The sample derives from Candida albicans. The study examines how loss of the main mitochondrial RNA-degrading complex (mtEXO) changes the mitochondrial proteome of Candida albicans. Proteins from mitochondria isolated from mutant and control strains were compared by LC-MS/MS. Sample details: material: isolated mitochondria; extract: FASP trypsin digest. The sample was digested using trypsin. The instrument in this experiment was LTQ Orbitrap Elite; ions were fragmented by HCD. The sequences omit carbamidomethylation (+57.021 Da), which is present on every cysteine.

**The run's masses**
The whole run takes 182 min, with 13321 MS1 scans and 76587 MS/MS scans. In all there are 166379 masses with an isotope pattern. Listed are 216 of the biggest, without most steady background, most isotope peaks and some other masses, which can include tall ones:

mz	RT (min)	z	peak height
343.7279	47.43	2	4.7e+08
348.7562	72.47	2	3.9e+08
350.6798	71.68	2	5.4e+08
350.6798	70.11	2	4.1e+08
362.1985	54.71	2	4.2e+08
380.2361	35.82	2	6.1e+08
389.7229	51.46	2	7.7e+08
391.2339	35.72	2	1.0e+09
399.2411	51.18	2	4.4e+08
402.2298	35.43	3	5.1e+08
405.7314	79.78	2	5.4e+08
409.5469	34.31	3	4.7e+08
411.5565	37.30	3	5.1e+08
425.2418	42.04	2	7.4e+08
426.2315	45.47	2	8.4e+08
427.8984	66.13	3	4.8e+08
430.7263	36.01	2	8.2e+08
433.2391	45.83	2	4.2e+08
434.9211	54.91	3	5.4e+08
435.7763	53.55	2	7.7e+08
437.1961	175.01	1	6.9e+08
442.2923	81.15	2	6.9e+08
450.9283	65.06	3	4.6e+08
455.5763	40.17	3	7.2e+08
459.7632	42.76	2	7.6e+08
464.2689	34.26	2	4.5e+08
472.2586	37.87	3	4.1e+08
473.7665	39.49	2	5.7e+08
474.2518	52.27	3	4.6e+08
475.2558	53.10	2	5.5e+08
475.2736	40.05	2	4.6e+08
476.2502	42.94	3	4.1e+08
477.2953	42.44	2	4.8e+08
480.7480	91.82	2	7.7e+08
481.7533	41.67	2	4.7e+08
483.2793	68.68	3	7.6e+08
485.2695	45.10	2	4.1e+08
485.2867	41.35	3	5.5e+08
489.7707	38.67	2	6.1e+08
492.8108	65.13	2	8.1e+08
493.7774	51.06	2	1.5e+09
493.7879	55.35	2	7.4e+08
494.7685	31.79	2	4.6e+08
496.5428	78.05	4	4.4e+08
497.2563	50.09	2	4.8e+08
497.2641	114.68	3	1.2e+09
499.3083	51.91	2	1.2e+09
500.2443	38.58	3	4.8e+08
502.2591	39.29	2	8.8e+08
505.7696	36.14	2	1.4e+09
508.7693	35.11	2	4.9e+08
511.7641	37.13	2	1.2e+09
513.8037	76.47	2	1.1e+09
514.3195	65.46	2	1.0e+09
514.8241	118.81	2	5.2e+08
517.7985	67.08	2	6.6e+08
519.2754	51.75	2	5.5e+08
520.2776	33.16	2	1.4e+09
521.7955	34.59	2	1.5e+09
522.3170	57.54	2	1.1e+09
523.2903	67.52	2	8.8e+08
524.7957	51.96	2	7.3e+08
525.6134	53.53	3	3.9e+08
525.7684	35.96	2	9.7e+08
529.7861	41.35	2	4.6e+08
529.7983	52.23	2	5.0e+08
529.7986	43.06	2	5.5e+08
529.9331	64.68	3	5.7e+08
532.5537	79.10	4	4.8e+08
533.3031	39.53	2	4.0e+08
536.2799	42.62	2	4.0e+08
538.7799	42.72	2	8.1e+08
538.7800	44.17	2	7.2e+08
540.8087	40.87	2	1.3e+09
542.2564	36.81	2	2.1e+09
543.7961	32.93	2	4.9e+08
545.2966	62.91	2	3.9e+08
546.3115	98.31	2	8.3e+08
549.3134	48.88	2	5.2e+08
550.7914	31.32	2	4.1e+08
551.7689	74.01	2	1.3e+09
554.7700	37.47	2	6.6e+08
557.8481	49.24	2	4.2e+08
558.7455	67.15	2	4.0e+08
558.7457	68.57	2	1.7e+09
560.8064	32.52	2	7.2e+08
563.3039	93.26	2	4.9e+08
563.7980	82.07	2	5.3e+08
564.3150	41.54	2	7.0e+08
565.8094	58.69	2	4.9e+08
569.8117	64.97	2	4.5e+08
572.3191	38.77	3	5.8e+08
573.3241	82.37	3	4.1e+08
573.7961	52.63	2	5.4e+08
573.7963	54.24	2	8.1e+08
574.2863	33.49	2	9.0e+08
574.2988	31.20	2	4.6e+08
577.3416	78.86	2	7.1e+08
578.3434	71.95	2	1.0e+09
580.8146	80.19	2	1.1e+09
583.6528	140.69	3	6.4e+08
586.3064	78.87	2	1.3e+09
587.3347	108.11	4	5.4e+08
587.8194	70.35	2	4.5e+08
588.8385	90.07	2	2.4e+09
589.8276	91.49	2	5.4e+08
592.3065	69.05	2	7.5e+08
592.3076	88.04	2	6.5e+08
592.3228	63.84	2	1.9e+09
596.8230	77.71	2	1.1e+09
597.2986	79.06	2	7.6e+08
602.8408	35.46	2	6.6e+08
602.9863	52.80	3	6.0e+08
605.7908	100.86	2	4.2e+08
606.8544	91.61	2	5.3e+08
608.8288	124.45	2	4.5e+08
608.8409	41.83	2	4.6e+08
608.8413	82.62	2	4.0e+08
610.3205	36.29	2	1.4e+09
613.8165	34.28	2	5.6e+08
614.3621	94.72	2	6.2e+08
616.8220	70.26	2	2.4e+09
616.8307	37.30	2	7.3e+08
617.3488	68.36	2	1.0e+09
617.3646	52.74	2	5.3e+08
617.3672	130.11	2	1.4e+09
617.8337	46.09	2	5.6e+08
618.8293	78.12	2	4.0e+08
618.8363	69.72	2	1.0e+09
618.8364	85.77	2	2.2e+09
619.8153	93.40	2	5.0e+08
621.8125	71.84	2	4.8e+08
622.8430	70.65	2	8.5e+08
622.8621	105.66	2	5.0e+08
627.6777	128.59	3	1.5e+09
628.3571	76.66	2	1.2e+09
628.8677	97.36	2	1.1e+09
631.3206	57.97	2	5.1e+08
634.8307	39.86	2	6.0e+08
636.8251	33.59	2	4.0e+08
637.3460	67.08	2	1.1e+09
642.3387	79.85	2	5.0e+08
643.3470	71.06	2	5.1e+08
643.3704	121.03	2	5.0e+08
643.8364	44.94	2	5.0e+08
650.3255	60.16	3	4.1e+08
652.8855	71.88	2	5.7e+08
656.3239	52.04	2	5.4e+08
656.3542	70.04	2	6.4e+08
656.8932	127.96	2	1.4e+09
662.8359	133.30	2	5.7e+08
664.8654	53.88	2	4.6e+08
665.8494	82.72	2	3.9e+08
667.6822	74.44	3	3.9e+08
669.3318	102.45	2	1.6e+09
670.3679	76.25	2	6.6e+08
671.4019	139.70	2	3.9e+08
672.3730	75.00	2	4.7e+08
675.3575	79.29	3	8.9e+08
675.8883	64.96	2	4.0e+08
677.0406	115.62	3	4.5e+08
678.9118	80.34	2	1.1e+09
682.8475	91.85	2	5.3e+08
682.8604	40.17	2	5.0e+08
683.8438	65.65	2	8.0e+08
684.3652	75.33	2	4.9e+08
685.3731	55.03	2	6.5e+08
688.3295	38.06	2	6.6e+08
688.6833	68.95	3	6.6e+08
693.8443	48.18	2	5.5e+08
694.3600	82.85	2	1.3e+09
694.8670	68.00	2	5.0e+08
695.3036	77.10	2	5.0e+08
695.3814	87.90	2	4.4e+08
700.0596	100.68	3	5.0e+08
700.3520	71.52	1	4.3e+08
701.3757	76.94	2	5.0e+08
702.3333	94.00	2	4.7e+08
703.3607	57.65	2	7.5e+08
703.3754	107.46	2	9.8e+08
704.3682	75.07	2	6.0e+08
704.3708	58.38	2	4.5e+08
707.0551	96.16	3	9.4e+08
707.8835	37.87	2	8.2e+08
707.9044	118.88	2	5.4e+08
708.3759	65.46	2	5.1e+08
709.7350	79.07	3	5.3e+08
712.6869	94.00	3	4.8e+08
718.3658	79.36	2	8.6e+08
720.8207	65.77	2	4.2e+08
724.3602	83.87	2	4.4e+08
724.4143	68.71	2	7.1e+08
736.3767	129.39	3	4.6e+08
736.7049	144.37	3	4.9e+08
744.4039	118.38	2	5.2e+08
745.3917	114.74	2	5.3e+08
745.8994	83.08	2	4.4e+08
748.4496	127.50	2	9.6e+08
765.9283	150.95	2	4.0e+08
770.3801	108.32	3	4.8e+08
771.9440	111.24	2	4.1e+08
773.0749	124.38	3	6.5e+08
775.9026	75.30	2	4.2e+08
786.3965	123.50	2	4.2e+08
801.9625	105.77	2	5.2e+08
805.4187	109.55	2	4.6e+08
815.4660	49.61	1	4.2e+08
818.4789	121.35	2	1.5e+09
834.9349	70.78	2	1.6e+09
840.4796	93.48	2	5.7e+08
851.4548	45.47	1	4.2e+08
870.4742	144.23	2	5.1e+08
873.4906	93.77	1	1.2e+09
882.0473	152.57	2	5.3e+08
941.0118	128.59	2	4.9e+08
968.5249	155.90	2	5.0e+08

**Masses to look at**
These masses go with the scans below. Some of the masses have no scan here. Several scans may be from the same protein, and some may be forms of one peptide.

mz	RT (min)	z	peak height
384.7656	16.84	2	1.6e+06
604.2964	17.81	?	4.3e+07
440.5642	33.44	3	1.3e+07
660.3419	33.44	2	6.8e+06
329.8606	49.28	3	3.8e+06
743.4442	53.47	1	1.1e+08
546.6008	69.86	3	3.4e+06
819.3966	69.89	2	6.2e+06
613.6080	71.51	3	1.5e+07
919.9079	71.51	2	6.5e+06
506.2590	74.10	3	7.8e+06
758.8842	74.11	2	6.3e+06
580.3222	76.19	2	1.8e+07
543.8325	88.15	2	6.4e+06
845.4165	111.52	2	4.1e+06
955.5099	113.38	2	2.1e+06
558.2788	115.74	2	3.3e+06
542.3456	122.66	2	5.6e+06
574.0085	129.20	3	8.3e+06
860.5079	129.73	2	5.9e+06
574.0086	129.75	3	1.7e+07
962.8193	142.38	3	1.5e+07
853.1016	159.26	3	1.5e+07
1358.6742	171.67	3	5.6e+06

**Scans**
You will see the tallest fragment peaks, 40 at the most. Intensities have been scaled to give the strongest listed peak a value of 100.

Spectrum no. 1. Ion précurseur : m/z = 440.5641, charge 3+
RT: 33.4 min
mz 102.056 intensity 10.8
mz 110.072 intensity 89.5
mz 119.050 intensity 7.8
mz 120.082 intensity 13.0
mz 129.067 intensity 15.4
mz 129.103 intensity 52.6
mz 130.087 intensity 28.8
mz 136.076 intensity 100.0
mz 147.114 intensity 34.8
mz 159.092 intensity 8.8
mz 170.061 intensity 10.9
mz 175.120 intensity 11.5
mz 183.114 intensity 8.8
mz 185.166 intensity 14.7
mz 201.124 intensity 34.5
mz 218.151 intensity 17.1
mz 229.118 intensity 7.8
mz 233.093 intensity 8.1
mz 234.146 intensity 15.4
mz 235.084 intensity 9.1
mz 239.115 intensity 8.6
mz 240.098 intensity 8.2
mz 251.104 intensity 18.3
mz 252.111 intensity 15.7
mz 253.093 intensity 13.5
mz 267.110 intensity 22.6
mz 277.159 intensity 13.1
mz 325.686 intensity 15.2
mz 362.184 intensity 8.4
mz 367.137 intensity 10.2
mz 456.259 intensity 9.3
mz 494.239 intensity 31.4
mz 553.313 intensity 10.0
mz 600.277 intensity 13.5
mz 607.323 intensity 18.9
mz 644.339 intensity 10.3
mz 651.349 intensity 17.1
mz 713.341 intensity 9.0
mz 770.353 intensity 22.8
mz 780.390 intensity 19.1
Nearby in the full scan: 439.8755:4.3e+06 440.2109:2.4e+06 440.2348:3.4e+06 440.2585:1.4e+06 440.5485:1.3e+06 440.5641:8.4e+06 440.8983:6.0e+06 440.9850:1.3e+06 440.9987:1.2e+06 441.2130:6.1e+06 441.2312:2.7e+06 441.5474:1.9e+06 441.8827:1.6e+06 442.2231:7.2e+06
Proposed peptides:
1. HELNLINHDSK (99%)
From: Signal recognition particle subunit SRP68 (CAALFM_C306970WA, Q5ADN7)
Ion assignments: imm. E (102.056), imm. H (110.072), y1-H2O (129.103), y1-NH3 (130.087), y1 (147.114), y2 (234.146), a2 (239.115), b2 (267.110), b3-H2O (362.184), int. NHD (367.137), b4 (494.239), y5 (600.277), b5 (607.323)

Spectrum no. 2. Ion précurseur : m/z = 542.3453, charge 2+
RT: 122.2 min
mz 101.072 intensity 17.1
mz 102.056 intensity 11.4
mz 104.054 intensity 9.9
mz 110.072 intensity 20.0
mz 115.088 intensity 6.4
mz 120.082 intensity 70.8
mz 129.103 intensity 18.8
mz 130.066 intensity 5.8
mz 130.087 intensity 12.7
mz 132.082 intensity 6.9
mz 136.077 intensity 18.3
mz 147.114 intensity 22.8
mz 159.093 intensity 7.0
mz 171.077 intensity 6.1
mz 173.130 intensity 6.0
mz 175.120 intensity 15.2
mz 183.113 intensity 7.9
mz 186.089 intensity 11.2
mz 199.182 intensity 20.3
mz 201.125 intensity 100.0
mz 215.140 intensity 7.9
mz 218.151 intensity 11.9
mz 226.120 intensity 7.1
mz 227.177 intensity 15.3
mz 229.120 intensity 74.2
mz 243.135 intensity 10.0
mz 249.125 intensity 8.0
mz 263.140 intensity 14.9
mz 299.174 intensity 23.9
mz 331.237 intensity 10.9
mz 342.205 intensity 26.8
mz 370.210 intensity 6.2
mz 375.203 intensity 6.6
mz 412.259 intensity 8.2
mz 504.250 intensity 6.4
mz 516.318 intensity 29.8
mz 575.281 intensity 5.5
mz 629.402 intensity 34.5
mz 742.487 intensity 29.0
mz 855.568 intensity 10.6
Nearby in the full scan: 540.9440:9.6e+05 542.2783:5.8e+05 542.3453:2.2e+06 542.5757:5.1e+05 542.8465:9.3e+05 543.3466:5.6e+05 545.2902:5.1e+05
Proposed peptides:
1. DLLLIGQLAK (99%)
From: Signal recognition particle subunit SRP68 (CAALFM_C306970WA, Q5ADN7)
Ion assignments: imm. Q (101.072), y1-H2O (129.103), y1-NH3 (130.087), y1 (147.114), int. GQ (186.089), int. LL-CO (199.182), a2 (201.125), y2 (218.151), int. LL (227.177), b2 (229.120), int. IGQ (299.174), y3 (331.237), b3 (342.205), int. GQLA (370.210), int. LIGQ (412.259), y5 (516.318), y6 (629.402), y7 (742.487), y8 (855.568)

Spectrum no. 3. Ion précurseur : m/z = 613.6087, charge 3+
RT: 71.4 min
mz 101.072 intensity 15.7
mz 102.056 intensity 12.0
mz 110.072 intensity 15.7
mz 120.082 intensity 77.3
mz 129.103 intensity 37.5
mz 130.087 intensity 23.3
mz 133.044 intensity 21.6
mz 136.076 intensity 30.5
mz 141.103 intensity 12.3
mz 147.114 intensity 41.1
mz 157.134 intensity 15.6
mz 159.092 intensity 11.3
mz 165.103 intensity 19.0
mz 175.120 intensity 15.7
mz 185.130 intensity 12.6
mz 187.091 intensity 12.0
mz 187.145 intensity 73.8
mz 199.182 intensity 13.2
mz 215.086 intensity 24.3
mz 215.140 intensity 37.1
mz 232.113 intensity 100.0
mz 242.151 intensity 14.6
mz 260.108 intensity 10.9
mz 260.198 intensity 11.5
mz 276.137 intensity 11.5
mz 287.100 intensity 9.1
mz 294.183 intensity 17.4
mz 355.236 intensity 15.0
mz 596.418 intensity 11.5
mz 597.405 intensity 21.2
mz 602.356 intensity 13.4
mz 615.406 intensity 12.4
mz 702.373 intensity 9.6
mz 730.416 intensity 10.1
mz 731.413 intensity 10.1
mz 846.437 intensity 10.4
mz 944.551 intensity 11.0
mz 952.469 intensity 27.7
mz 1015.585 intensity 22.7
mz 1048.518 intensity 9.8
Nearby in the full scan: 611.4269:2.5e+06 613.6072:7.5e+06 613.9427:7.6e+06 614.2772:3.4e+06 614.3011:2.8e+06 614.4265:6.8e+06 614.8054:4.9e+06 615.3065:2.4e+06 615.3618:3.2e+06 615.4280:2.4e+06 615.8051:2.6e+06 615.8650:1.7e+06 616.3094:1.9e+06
Proposed peptides:
1. CVGNDEETFNHEIFK (60%)
From: Methyltransferase type 11 domain-containing protein (CAALFM_C301120WA, Q5A9X0), if the peptide is right
Ion assignments: imm. E (102.056), imm. H (110.072), imm. F (120.082), y1-H2O (129.103), y1-NH3 (130.087), a1 (133.044), y1 (147.114), a2 (232.113), b2 (260.108), int. GND (287.100), y2 (294.183)

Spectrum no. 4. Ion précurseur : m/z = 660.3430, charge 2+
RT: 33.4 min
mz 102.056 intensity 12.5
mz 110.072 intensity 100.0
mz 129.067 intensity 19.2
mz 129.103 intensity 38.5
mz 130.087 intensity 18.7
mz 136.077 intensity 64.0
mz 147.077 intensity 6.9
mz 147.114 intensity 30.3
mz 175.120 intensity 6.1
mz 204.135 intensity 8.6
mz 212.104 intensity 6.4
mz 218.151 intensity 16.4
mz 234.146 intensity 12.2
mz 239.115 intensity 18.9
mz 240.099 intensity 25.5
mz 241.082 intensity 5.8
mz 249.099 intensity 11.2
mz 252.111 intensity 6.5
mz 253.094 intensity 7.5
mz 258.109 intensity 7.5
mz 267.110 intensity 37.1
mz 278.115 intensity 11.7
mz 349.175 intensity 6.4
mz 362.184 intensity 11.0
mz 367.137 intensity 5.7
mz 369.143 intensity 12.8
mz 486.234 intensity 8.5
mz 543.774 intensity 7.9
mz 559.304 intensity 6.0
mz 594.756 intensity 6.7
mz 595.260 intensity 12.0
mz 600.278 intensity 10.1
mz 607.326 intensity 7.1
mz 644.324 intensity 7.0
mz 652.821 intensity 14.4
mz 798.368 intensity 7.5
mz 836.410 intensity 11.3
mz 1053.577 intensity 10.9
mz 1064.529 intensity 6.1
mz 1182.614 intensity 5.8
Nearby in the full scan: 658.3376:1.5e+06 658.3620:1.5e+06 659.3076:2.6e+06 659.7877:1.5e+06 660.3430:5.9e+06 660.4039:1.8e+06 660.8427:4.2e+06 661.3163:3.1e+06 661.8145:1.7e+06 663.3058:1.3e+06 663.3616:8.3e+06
The same neutral mass as scan 1, in a different charge state and at about the same time. The peaks in common include that scan's b2, b5, y1, y2 and y5.
Proposed peptides:
1. HELNLINHDSK (99%)
From: Signal recognition particle subunit SRP68 (CAALFM_C306970WA, Q5ADN7)
Ion assignments: imm. E (102.056), imm. H (110.072), y1-H2O (129.103), y1-NH3 (130.087), y1 (147.114), y2 (234.146), a2 (239.115), b2-H2O (249.099), int. NH (252.111), int. HD (253.094), b2 (267.110), y3 (349.175), b3-H2O (362.184), int. NHD (367.137), y4 (486.234), b9++ (543.774), y5 (600.278), b5 (607.326), y9 (1053.577), y10 (1182.614)

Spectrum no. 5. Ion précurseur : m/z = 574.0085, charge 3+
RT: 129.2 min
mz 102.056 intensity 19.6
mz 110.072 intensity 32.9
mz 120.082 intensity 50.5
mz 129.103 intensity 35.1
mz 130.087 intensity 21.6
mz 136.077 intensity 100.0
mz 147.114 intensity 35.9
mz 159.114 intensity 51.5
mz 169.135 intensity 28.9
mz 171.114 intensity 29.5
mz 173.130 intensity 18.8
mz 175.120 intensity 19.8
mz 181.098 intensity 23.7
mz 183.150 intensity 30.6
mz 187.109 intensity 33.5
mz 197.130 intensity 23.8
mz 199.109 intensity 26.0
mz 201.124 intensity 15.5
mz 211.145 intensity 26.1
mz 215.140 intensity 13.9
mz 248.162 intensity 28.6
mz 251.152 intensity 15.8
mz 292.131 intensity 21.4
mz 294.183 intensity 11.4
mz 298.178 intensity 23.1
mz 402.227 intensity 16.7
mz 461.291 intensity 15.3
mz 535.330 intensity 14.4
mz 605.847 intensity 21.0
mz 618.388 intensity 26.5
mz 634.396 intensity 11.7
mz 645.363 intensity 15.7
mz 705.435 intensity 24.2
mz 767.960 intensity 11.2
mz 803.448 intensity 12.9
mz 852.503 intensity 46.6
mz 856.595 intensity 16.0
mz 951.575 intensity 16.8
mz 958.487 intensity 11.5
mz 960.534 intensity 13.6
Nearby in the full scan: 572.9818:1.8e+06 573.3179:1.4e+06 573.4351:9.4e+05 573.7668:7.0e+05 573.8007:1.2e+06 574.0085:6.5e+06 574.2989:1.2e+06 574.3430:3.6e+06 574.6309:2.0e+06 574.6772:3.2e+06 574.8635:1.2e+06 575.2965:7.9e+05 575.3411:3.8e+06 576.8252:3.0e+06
Proposed peptides:
1. VSPLIHLNDIGSLLTK (90%)
From: Methyltransferase type 11 domain-containing protein (CAALFM_C301120WA, Q5A9X0)
Ion assignments: imm. H (110.072), y1-H2O (129.103), y1-NH3 (130.087), y1 (147.114), a2 (159.114), b2 (187.109), y2 (248.162), int. SPL (298.178), int. PLIH (461.291), y11++ (605.847), y6 (618.388), y9 (960.534)

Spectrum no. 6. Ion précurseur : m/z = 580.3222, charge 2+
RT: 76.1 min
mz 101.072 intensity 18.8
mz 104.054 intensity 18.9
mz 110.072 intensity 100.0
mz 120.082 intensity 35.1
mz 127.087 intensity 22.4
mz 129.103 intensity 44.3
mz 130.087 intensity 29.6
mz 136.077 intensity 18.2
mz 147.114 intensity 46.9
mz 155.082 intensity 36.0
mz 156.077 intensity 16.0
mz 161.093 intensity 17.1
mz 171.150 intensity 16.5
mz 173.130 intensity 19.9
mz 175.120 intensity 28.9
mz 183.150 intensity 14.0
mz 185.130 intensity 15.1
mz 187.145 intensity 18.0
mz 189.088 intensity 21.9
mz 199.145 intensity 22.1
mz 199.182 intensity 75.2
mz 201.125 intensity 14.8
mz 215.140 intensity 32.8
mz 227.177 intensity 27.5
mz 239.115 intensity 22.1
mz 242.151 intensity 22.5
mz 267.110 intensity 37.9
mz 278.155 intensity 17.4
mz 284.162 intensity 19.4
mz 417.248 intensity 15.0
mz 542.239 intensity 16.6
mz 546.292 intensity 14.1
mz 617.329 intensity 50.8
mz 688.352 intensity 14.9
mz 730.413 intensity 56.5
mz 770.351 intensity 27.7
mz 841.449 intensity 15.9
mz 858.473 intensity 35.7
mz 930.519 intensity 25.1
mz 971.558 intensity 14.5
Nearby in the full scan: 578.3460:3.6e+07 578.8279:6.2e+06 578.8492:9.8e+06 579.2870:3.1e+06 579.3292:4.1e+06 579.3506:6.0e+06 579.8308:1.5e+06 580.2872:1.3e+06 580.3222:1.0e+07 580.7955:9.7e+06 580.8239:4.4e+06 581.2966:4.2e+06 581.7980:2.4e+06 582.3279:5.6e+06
Proposed peptides:
1. TSLQLAELER (99%)
From: Methyltransferase type 11 domain-containing protein (CAALFM_C301120WA, Q5A9X0)
Ion assignments: imm. Q (101.072), a2 (161.093), y1 (175.120), b2 (189.088), b3-H2O (284.162), y3 (417.248), y4 (546.292), y5 (617.329), y6 (730.413), y7-NH3 (841.449), y7 (858.473), y8 (971.558)

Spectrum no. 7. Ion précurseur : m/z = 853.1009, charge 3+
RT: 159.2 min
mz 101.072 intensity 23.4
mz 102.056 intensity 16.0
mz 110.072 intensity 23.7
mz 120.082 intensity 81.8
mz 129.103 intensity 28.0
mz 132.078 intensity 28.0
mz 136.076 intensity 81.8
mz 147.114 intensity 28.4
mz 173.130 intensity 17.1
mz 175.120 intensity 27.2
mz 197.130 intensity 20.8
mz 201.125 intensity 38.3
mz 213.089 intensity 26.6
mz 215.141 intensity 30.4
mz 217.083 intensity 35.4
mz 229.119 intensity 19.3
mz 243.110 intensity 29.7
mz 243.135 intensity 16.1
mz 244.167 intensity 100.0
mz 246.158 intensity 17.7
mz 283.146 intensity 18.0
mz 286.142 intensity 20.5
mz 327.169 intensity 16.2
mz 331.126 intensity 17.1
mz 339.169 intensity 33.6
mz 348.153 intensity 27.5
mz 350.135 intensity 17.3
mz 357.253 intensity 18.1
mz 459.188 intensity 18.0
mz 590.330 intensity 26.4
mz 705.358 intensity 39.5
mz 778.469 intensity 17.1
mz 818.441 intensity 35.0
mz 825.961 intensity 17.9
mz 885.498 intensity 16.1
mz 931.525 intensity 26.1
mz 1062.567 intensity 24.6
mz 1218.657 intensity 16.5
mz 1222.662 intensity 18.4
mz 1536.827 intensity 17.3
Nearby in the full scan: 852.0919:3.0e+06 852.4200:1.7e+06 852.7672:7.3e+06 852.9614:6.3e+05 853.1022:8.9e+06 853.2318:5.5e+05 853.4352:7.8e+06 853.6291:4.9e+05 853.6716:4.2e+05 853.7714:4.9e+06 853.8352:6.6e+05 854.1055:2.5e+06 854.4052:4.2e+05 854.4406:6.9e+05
Proposed peptides:
1. TDNQYDAVISNLSLHWINDLPK picked at isotope +1 (90%)
From: Methyltransferase type 11 domain-containing protein (CAALFM_C301120WA, Q5A9X0)
Ion assignments: imm. Q (101.072), imm. H (110.072), y1-H2O (129.103), imm. Y (136.076), y1 (147.114), b2 (217.083), y2 (244.167), int. DAV (286.142), b3 (331.126), int. YDA (350.135), y3 (357.253), b4 (459.188), y7 (885.498), y10 (1222.662), y13 (1536.827)

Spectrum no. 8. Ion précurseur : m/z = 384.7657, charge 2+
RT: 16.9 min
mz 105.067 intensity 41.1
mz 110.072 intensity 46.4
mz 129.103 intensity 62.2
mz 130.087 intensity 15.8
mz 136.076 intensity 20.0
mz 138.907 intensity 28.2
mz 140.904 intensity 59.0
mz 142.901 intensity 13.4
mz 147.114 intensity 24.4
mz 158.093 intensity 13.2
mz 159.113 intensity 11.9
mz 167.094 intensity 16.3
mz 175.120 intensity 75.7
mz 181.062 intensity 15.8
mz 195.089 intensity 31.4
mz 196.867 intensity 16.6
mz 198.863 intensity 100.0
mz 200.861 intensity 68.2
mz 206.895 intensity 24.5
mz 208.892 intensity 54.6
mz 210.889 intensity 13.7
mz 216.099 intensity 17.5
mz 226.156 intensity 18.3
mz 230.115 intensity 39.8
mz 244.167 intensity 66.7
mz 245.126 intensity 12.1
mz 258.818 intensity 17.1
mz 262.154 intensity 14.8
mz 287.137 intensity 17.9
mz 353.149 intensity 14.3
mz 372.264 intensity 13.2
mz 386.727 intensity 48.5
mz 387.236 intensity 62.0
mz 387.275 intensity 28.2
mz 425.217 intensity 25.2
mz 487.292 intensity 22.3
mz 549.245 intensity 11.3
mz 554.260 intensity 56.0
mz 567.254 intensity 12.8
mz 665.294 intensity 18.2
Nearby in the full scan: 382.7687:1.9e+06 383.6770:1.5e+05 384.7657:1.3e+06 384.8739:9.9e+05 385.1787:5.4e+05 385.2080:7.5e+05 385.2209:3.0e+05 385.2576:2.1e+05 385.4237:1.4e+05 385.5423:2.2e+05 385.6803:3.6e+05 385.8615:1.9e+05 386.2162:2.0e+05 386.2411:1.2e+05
Proposed peptides: not identified

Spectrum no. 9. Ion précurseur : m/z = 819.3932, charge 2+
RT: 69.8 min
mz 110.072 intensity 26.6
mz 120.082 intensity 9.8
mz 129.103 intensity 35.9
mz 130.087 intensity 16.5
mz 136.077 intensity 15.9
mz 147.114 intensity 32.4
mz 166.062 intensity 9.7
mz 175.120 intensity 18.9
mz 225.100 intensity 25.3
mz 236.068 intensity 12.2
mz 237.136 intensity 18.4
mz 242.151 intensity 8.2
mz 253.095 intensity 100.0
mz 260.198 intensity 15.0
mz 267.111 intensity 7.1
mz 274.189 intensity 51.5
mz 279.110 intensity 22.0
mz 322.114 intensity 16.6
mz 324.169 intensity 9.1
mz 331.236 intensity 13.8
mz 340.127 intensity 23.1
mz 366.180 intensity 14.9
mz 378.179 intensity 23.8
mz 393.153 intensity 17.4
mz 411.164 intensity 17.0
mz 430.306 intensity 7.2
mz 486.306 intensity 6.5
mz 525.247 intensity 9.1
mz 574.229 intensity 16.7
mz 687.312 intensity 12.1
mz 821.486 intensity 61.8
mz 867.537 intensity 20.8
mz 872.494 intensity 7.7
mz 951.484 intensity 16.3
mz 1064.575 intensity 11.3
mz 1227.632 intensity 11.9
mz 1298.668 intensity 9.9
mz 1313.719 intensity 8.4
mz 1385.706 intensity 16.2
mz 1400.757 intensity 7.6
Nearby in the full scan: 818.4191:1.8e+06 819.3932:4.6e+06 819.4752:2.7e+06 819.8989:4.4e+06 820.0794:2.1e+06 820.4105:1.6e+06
Proposed peptides:
1. DHSAYIYNDEVALK (90%)
From: Signal recognition particle subunit SRP68 (CAALFM_C306970WA, Q5ADN7)
Ion assignments: imm. H (110.072), y1-H2O (129.103), y1-NH3 (130.087), imm. Y (136.077), y1 (147.114), a2 (225.100), b2 (253.095), y2 (260.198), b3-H2O (322.114), y3 (331.236), b3 (340.127), b4-H2O (393.153), b4 (411.164), y4 (430.306), b5 (574.229), b6 (687.312), y8 (951.484), y9 (1064.575), y10 (1227.632), y11 (1298.668), y12 (1385.706)

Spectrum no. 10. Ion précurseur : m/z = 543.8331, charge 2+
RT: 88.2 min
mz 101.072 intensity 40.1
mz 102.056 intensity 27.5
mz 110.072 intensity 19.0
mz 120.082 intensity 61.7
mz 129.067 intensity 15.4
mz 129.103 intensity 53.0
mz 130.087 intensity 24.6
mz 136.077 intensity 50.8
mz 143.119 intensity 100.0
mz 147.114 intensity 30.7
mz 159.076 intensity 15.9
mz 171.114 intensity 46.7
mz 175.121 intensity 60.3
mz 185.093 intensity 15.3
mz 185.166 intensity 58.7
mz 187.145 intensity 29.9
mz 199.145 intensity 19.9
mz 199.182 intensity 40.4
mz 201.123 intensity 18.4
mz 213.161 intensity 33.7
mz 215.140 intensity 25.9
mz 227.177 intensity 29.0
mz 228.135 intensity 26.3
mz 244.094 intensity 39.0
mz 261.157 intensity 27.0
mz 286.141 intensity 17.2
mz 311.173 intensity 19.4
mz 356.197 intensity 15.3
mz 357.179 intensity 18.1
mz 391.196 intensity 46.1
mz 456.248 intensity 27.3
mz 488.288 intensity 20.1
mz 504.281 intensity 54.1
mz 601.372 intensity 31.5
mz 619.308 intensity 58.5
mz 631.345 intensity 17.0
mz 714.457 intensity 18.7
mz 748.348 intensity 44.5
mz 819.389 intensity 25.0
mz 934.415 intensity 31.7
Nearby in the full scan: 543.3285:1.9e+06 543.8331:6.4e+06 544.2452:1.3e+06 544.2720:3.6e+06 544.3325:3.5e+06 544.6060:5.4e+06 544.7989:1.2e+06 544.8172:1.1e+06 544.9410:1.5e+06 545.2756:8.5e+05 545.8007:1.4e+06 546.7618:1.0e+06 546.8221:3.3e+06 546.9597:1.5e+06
Proposed peptides:
1. GLTTIINLNK (99%)
From: Signal recognition particle subunit SRP68 (CAALFM_C306970WA, Q5ADN7)
Ion assignments: y1-H2O (129.103), y1-NH3 (130.087), a2 (143.119), y1 (147.114), b2 (171.114), y2 (261.157), y4 (488.288), y5 (601.372), y6 (714.457)
Likely also present: VLADGIQDAEDLSER, 3+, precursor 544.27. Ions: y1 (175.121), b2 (213.161), y3 (391.196), b5 (456.248), y4 (504.281), y5 (619.308), y6 (748.348), y7 (819.389), y8 (934.415)

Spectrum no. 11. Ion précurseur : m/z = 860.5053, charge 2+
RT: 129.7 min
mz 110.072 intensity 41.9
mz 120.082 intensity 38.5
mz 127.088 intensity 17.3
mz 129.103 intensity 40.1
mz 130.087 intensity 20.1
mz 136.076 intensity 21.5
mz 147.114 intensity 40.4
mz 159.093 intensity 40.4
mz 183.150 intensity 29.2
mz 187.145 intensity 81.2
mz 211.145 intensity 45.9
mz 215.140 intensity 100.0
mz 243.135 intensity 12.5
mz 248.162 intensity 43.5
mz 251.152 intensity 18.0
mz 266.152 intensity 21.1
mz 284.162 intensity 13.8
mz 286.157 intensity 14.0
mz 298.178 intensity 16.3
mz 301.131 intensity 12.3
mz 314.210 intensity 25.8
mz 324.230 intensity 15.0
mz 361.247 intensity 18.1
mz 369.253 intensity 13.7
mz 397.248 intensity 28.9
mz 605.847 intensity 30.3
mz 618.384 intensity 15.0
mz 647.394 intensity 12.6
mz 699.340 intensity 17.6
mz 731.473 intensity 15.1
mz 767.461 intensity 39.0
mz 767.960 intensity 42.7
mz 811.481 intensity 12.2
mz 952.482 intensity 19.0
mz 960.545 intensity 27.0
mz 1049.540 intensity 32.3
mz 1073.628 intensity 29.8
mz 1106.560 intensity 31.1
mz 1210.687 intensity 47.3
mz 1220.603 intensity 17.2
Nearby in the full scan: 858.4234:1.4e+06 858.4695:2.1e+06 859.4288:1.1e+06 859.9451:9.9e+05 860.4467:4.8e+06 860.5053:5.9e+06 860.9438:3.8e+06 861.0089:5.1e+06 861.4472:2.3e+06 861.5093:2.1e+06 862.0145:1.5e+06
The same neutral mass as scan 5, in a different charge state. The peaks in common include that scan's y1, y2, y6, y9 and y11++.
Proposed peptides:
1. VSPLIHLNDIGSLLTK (99%)
From: Methyltransferase type 11 domain-containing protein (CAALFM_C301120WA, Q5A9X0)
Ion assignments: imm. H (110.072), y1-H2O (129.103), y1-NH3 (130.087), y1 (147.114), y2 (248.162), b3-H2O (266.152), b3 (284.162), int. SPL (298.178), int. SLL (314.210), int. PLI (324.230), y3 (361.247), a4 (369.253), b4 (397.248), y11++ (605.847), y6 (618.384), b6 (647.394), y7 (731.473), y14++ (767.461), y14++ iso1 (767.960), y9 (960.545), y10 (1073.628), y11 (1210.687)

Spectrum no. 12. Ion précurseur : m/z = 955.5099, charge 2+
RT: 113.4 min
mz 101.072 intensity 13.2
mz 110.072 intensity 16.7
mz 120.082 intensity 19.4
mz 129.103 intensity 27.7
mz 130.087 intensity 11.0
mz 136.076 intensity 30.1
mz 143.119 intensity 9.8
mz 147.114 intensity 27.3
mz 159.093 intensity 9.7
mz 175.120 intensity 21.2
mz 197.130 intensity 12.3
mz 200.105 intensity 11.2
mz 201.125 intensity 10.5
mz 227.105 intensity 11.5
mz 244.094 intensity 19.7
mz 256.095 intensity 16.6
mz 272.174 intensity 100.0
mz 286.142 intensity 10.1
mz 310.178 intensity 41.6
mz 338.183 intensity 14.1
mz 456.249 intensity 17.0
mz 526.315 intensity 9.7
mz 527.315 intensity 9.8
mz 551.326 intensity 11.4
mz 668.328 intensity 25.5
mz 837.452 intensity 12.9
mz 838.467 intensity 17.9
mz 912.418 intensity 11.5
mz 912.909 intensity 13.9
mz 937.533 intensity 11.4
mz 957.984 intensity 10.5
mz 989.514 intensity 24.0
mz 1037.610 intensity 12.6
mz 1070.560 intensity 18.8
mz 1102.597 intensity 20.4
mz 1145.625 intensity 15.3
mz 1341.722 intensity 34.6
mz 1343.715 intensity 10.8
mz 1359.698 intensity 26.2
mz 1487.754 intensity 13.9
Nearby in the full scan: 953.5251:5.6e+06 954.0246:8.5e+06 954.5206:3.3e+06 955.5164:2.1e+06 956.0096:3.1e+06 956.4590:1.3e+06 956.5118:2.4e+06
Proposed peptides:
1. NYLDRDVLIAADQIYK (90%)
From: Methyltransferase type 11 domain-containing protein (CAALFM_C301120WA, Q5A9X0)
Ion assignments: imm. Q (101.072), y1-H2O (129.103), y1-NH3 (130.087), imm. Y (136.076), y1 (147.114), y2 (310.178), y4 (551.326), b8 (989.514), b9 (1102.597), b12 (1359.698), b13 (1487.754)

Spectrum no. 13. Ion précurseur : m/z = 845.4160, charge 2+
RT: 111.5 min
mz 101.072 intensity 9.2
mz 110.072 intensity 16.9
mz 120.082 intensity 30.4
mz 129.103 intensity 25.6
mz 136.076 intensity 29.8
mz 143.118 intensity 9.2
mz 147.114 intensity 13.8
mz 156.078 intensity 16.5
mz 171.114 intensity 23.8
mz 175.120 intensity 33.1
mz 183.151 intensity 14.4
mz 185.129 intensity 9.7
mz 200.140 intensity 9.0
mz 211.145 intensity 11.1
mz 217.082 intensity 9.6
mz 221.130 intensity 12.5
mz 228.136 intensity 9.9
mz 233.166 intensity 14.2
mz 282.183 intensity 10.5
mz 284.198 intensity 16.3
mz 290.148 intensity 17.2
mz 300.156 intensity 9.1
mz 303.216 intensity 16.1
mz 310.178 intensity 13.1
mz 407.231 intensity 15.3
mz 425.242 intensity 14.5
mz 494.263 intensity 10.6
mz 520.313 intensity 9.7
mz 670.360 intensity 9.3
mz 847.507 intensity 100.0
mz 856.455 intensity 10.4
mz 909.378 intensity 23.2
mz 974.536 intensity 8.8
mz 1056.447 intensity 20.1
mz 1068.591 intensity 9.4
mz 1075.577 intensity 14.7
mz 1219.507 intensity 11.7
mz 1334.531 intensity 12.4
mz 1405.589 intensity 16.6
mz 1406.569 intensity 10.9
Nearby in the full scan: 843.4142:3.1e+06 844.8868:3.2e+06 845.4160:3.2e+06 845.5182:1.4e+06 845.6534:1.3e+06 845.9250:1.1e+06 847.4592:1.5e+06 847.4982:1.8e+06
Proposed peptides:
1. TDNQYDAVISNLSLH (45%)
From: Methyltransferase type 11 domain-containing protein (CAALFM_C301120WA, Q5A9X0), if the peptide is right
Ion assignments: imm. Q (101.072), imm. H (110.072), imm. Y (136.076), y1 (156.078), b2 (217.082), y6 (670.360)

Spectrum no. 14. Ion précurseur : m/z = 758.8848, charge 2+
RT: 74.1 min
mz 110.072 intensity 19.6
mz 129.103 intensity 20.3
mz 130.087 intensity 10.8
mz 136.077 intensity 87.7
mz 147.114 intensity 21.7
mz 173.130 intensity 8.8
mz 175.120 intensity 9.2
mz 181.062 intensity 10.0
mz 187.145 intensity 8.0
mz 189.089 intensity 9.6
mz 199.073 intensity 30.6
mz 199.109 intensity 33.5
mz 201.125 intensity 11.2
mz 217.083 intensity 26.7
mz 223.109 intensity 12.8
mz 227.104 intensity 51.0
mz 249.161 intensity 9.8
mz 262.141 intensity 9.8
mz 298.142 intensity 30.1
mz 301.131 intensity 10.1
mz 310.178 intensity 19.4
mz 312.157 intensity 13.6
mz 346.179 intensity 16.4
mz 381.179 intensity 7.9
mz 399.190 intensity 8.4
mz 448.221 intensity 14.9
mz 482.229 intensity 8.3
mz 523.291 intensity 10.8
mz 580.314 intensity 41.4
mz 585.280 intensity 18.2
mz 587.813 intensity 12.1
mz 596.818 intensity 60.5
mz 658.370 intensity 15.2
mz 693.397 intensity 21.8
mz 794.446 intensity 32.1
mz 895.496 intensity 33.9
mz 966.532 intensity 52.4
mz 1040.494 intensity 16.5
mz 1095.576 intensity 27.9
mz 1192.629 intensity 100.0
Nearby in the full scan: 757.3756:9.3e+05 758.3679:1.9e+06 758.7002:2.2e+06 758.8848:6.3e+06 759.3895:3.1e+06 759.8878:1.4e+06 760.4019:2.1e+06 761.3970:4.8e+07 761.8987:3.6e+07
Proposed peptides:
1. ISYLNNNIHWDK (99%)
From: Signal recognition particle subunit SRP68 (CAALFM_C306970WA, Q5ADN7)
Ion assignments: imm. H (110.072), y1-H2O (129.103), y1-NH3 (130.087), imm. Y (136.077), y1 (147.114), a2 (173.130), b2 (201.125), y2 (262.141), b3-H2O (346.179), y3 (448.221), y4 (585.280), y8 (1040.494)

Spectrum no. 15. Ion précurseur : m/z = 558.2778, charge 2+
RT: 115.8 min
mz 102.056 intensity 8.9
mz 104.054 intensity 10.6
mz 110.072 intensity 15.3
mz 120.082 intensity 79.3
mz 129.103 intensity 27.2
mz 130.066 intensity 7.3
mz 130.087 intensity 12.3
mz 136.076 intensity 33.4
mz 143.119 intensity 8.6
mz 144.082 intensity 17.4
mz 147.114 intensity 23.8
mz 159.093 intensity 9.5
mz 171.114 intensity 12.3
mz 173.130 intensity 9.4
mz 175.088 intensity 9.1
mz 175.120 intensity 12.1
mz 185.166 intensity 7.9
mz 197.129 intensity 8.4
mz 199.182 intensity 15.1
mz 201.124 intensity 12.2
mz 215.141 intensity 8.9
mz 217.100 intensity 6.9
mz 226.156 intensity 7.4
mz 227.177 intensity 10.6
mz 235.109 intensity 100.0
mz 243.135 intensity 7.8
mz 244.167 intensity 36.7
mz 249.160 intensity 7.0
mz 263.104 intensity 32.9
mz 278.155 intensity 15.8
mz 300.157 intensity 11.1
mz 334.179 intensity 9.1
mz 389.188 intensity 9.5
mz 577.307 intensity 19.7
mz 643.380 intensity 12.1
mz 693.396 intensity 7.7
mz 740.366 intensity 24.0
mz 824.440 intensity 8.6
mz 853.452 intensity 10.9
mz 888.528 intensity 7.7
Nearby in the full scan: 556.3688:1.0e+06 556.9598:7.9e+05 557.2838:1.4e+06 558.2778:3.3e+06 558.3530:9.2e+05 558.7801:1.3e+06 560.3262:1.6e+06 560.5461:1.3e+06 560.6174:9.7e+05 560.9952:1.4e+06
Proposed peptides:
1. DFLYGLEMK (99%)
From: Signal recognition particle subunit SRP68 (CAALFM_C306970WA, Q5ADN7)
Ion assignments: imm. E (102.056), imm. M (104.054), imm. F (120.082), y1-H2O (129.103), y1-NH3 (130.087), imm. Y (136.076), int. GL-CO (143.119), y1 (147.114), int. GL (171.114), int. LE-CO (215.141), a2 (235.109), int. LE (243.135), b2 (263.104), y2 (278.155), int. GLE (300.157), int. LYG (334.179), y3-H2O (389.188), y5 (577.307), y6 (740.366), y7 (853.452)

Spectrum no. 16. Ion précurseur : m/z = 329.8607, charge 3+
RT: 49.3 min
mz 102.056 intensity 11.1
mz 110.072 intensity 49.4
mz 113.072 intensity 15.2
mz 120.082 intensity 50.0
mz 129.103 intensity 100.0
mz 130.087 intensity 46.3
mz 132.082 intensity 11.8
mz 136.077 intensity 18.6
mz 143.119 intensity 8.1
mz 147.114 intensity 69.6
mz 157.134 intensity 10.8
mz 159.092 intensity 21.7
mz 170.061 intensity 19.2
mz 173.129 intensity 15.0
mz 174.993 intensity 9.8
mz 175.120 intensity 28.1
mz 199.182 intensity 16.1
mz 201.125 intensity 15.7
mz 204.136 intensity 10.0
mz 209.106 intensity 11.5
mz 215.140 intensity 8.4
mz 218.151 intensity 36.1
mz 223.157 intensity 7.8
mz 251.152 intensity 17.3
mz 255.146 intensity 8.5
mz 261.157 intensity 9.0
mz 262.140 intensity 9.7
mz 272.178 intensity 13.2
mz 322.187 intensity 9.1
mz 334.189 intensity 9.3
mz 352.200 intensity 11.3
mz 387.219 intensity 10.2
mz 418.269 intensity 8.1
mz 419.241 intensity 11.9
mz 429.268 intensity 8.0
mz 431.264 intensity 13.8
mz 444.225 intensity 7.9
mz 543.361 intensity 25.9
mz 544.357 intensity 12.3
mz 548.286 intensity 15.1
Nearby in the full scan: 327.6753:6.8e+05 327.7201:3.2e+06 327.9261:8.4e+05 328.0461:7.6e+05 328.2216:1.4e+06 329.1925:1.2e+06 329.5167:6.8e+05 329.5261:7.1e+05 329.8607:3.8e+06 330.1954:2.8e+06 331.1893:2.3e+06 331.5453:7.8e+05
Proposed peptides:
1. TLHAFSIAK (99%)
From: Signal recognition particle subunit SRP68 (CAALFM_C306970WA, Q5ADN7)
Ion assignments: imm. H (110.072), imm. F (120.082), y1-H2O (129.103), y1-NH3 (130.087), y1 (147.114), y2-NH3 (201.125), b2 (215.140), y2 (218.151), int. LHA (322.187), b3-H2O (334.189), b3 (352.200), y7++ (387.219), y4 (418.269)

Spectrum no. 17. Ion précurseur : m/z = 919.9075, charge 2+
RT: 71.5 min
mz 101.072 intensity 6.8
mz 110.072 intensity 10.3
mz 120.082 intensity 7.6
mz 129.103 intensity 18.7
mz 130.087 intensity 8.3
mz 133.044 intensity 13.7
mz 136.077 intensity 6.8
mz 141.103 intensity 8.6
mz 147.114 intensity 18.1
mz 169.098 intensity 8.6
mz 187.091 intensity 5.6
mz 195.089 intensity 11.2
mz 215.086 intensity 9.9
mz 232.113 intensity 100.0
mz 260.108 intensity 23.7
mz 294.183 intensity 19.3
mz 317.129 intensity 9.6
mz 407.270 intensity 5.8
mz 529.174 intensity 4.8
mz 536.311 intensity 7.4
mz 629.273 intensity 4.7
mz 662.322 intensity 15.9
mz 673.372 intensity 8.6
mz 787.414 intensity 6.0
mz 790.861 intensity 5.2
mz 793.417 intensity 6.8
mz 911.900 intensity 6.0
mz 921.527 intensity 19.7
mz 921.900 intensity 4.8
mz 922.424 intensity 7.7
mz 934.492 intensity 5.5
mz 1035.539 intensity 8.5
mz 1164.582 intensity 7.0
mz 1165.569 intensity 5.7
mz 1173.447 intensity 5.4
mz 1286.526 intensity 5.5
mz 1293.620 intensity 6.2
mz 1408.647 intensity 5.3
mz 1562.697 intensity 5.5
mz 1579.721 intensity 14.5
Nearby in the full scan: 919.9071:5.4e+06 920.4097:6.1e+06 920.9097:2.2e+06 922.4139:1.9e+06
Proposed peptides:
1. CVGNDEETFNHEIFK (99%)
From: Methyltransferase type 11 domain-containing protein (CAALFM_C301120WA, Q5A9X0)
Ion assignments: imm. H (110.072), imm. F (120.082), y1-H2O (129.103), y1-NH3 (130.087), a1 (133.044), y1 (147.114), a2 (232.113), b2 (260.108), y2 (294.183), b3 (317.129), y3 (407.270), b5-NH3 (529.174), y4 (536.311), y5 (673.372), y6 (787.414), y7 (934.492), y8 (1035.539), y9 (1164.582), y10 (1293.620), y11 (1408.647), y13-NH3 (1562.697), y13 (1579.721)

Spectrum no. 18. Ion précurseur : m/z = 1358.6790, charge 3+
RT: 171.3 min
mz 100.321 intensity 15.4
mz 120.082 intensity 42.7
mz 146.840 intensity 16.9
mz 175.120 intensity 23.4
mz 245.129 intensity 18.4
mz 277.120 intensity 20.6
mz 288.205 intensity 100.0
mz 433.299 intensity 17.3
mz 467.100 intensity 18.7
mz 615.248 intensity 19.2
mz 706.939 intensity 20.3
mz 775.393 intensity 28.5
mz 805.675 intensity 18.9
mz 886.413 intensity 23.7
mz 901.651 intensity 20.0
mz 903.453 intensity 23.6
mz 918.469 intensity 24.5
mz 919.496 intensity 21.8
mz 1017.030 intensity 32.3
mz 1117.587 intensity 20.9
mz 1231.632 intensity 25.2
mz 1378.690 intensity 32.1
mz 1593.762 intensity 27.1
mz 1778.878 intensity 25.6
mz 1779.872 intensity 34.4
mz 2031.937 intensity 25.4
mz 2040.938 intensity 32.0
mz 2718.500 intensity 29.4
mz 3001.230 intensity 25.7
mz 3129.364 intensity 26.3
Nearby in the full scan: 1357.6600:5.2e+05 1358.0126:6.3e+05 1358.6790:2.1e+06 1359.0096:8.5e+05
Proposed peptides: unassigned

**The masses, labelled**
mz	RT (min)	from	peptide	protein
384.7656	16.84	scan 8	unassigned	-
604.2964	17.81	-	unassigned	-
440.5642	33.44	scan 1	HELNLINHDSK	Signal recognition particle subunit SRP68 (Q5ADN7)
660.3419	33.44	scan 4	HELNLINHDSK	Signal recognition particle subunit SRP68 (Q5ADN7)
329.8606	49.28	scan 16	TLHAFSIAK	Signal recognition particle subunit SRP68 (Q5ADN7)
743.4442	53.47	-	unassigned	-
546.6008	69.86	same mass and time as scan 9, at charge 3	DHSAYIYNDEVALK	Signal recognition particle subunit SRP68 (Q5ADN7)
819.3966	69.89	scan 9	DHSAYIYNDEVALK	Signal recognition particle subunit SRP68 (Q5ADN7)
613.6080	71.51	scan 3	CVGNDEETFNHEIFK (uncertain)	Methyltransferase type 11 domain-containing protein (Q5A9X0), if the peptide is right
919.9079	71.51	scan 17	CVGNDEETFNHEIFK	Methyltransferase type 11 domain-containing protein (Q5A9X0)
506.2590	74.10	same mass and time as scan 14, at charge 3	ISYLNNNIHWDK	Signal recognition particle subunit SRP68 (Q5ADN7)
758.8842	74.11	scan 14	ISYLNNNIHWDK	Signal recognition particle subunit SRP68 (Q5ADN7)
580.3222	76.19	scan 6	TSLQLAELER	Methyltransferase type 11 domain-containing protein (Q5A9X0)
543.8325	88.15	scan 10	GLTTIINLNK	Signal recognition particle subunit SRP68 (Q5ADN7)
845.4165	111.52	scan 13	TDNQYDAVISNLSLH (only a guess)	Methyltransferase type 11 domain-containing protein (Q5A9X0), if the peptide is right
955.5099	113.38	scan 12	NYLDRDVLIAADQIYK	Methyltransferase type 11 domain-containing protein (Q5A9X0)
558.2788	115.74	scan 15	DFLYGLEMK	Signal recognition particle subunit SRP68 (Q5ADN7)
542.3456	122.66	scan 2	DLLLIGQLAK	Signal recognition particle subunit SRP68 (Q5ADN7)
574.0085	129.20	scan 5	VSPLIHLNDIGSLLTK	Methyltransferase type 11 domain-containing protein (Q5A9X0)
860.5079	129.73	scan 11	VSPLIHLNDIGSLLTK	Methyltransferase type 11 domain-containing protein (Q5A9X0)
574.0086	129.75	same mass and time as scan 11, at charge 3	VSPLIHLNDIGSLLTK	Methyltransferase type 11 domain-containing protein (Q5A9X0)
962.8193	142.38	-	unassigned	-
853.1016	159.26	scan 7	TDNQYDAVISNLSLHWINDLPK picked at isotope +1	Methyltransferase type 11 domain-containing protein (Q5A9X0)
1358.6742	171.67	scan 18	unassigned	-

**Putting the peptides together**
- Scans 1, 2, 4, 9, 10, 14, 15 and 16: 7 peptides of Signal recognition particle subunit SRP68 (CAALFM_C306970WA, Q5ADN7). These scans cover residues 39-49, 78-86, 167-175, 293-318, 377-386 and 533-542 of its 606 residues.
- Scans 5, 6, 7, 11, 12 and 17: 5 peptides of Methyltransferase type 11 domain-containing protein (CAALFM_C301120WA, Q5A9X0). These scans cover residues 176-212, 242-251, 259-274 and 315-330 of its 353 residues. Scans 3 and 13 may belong here too.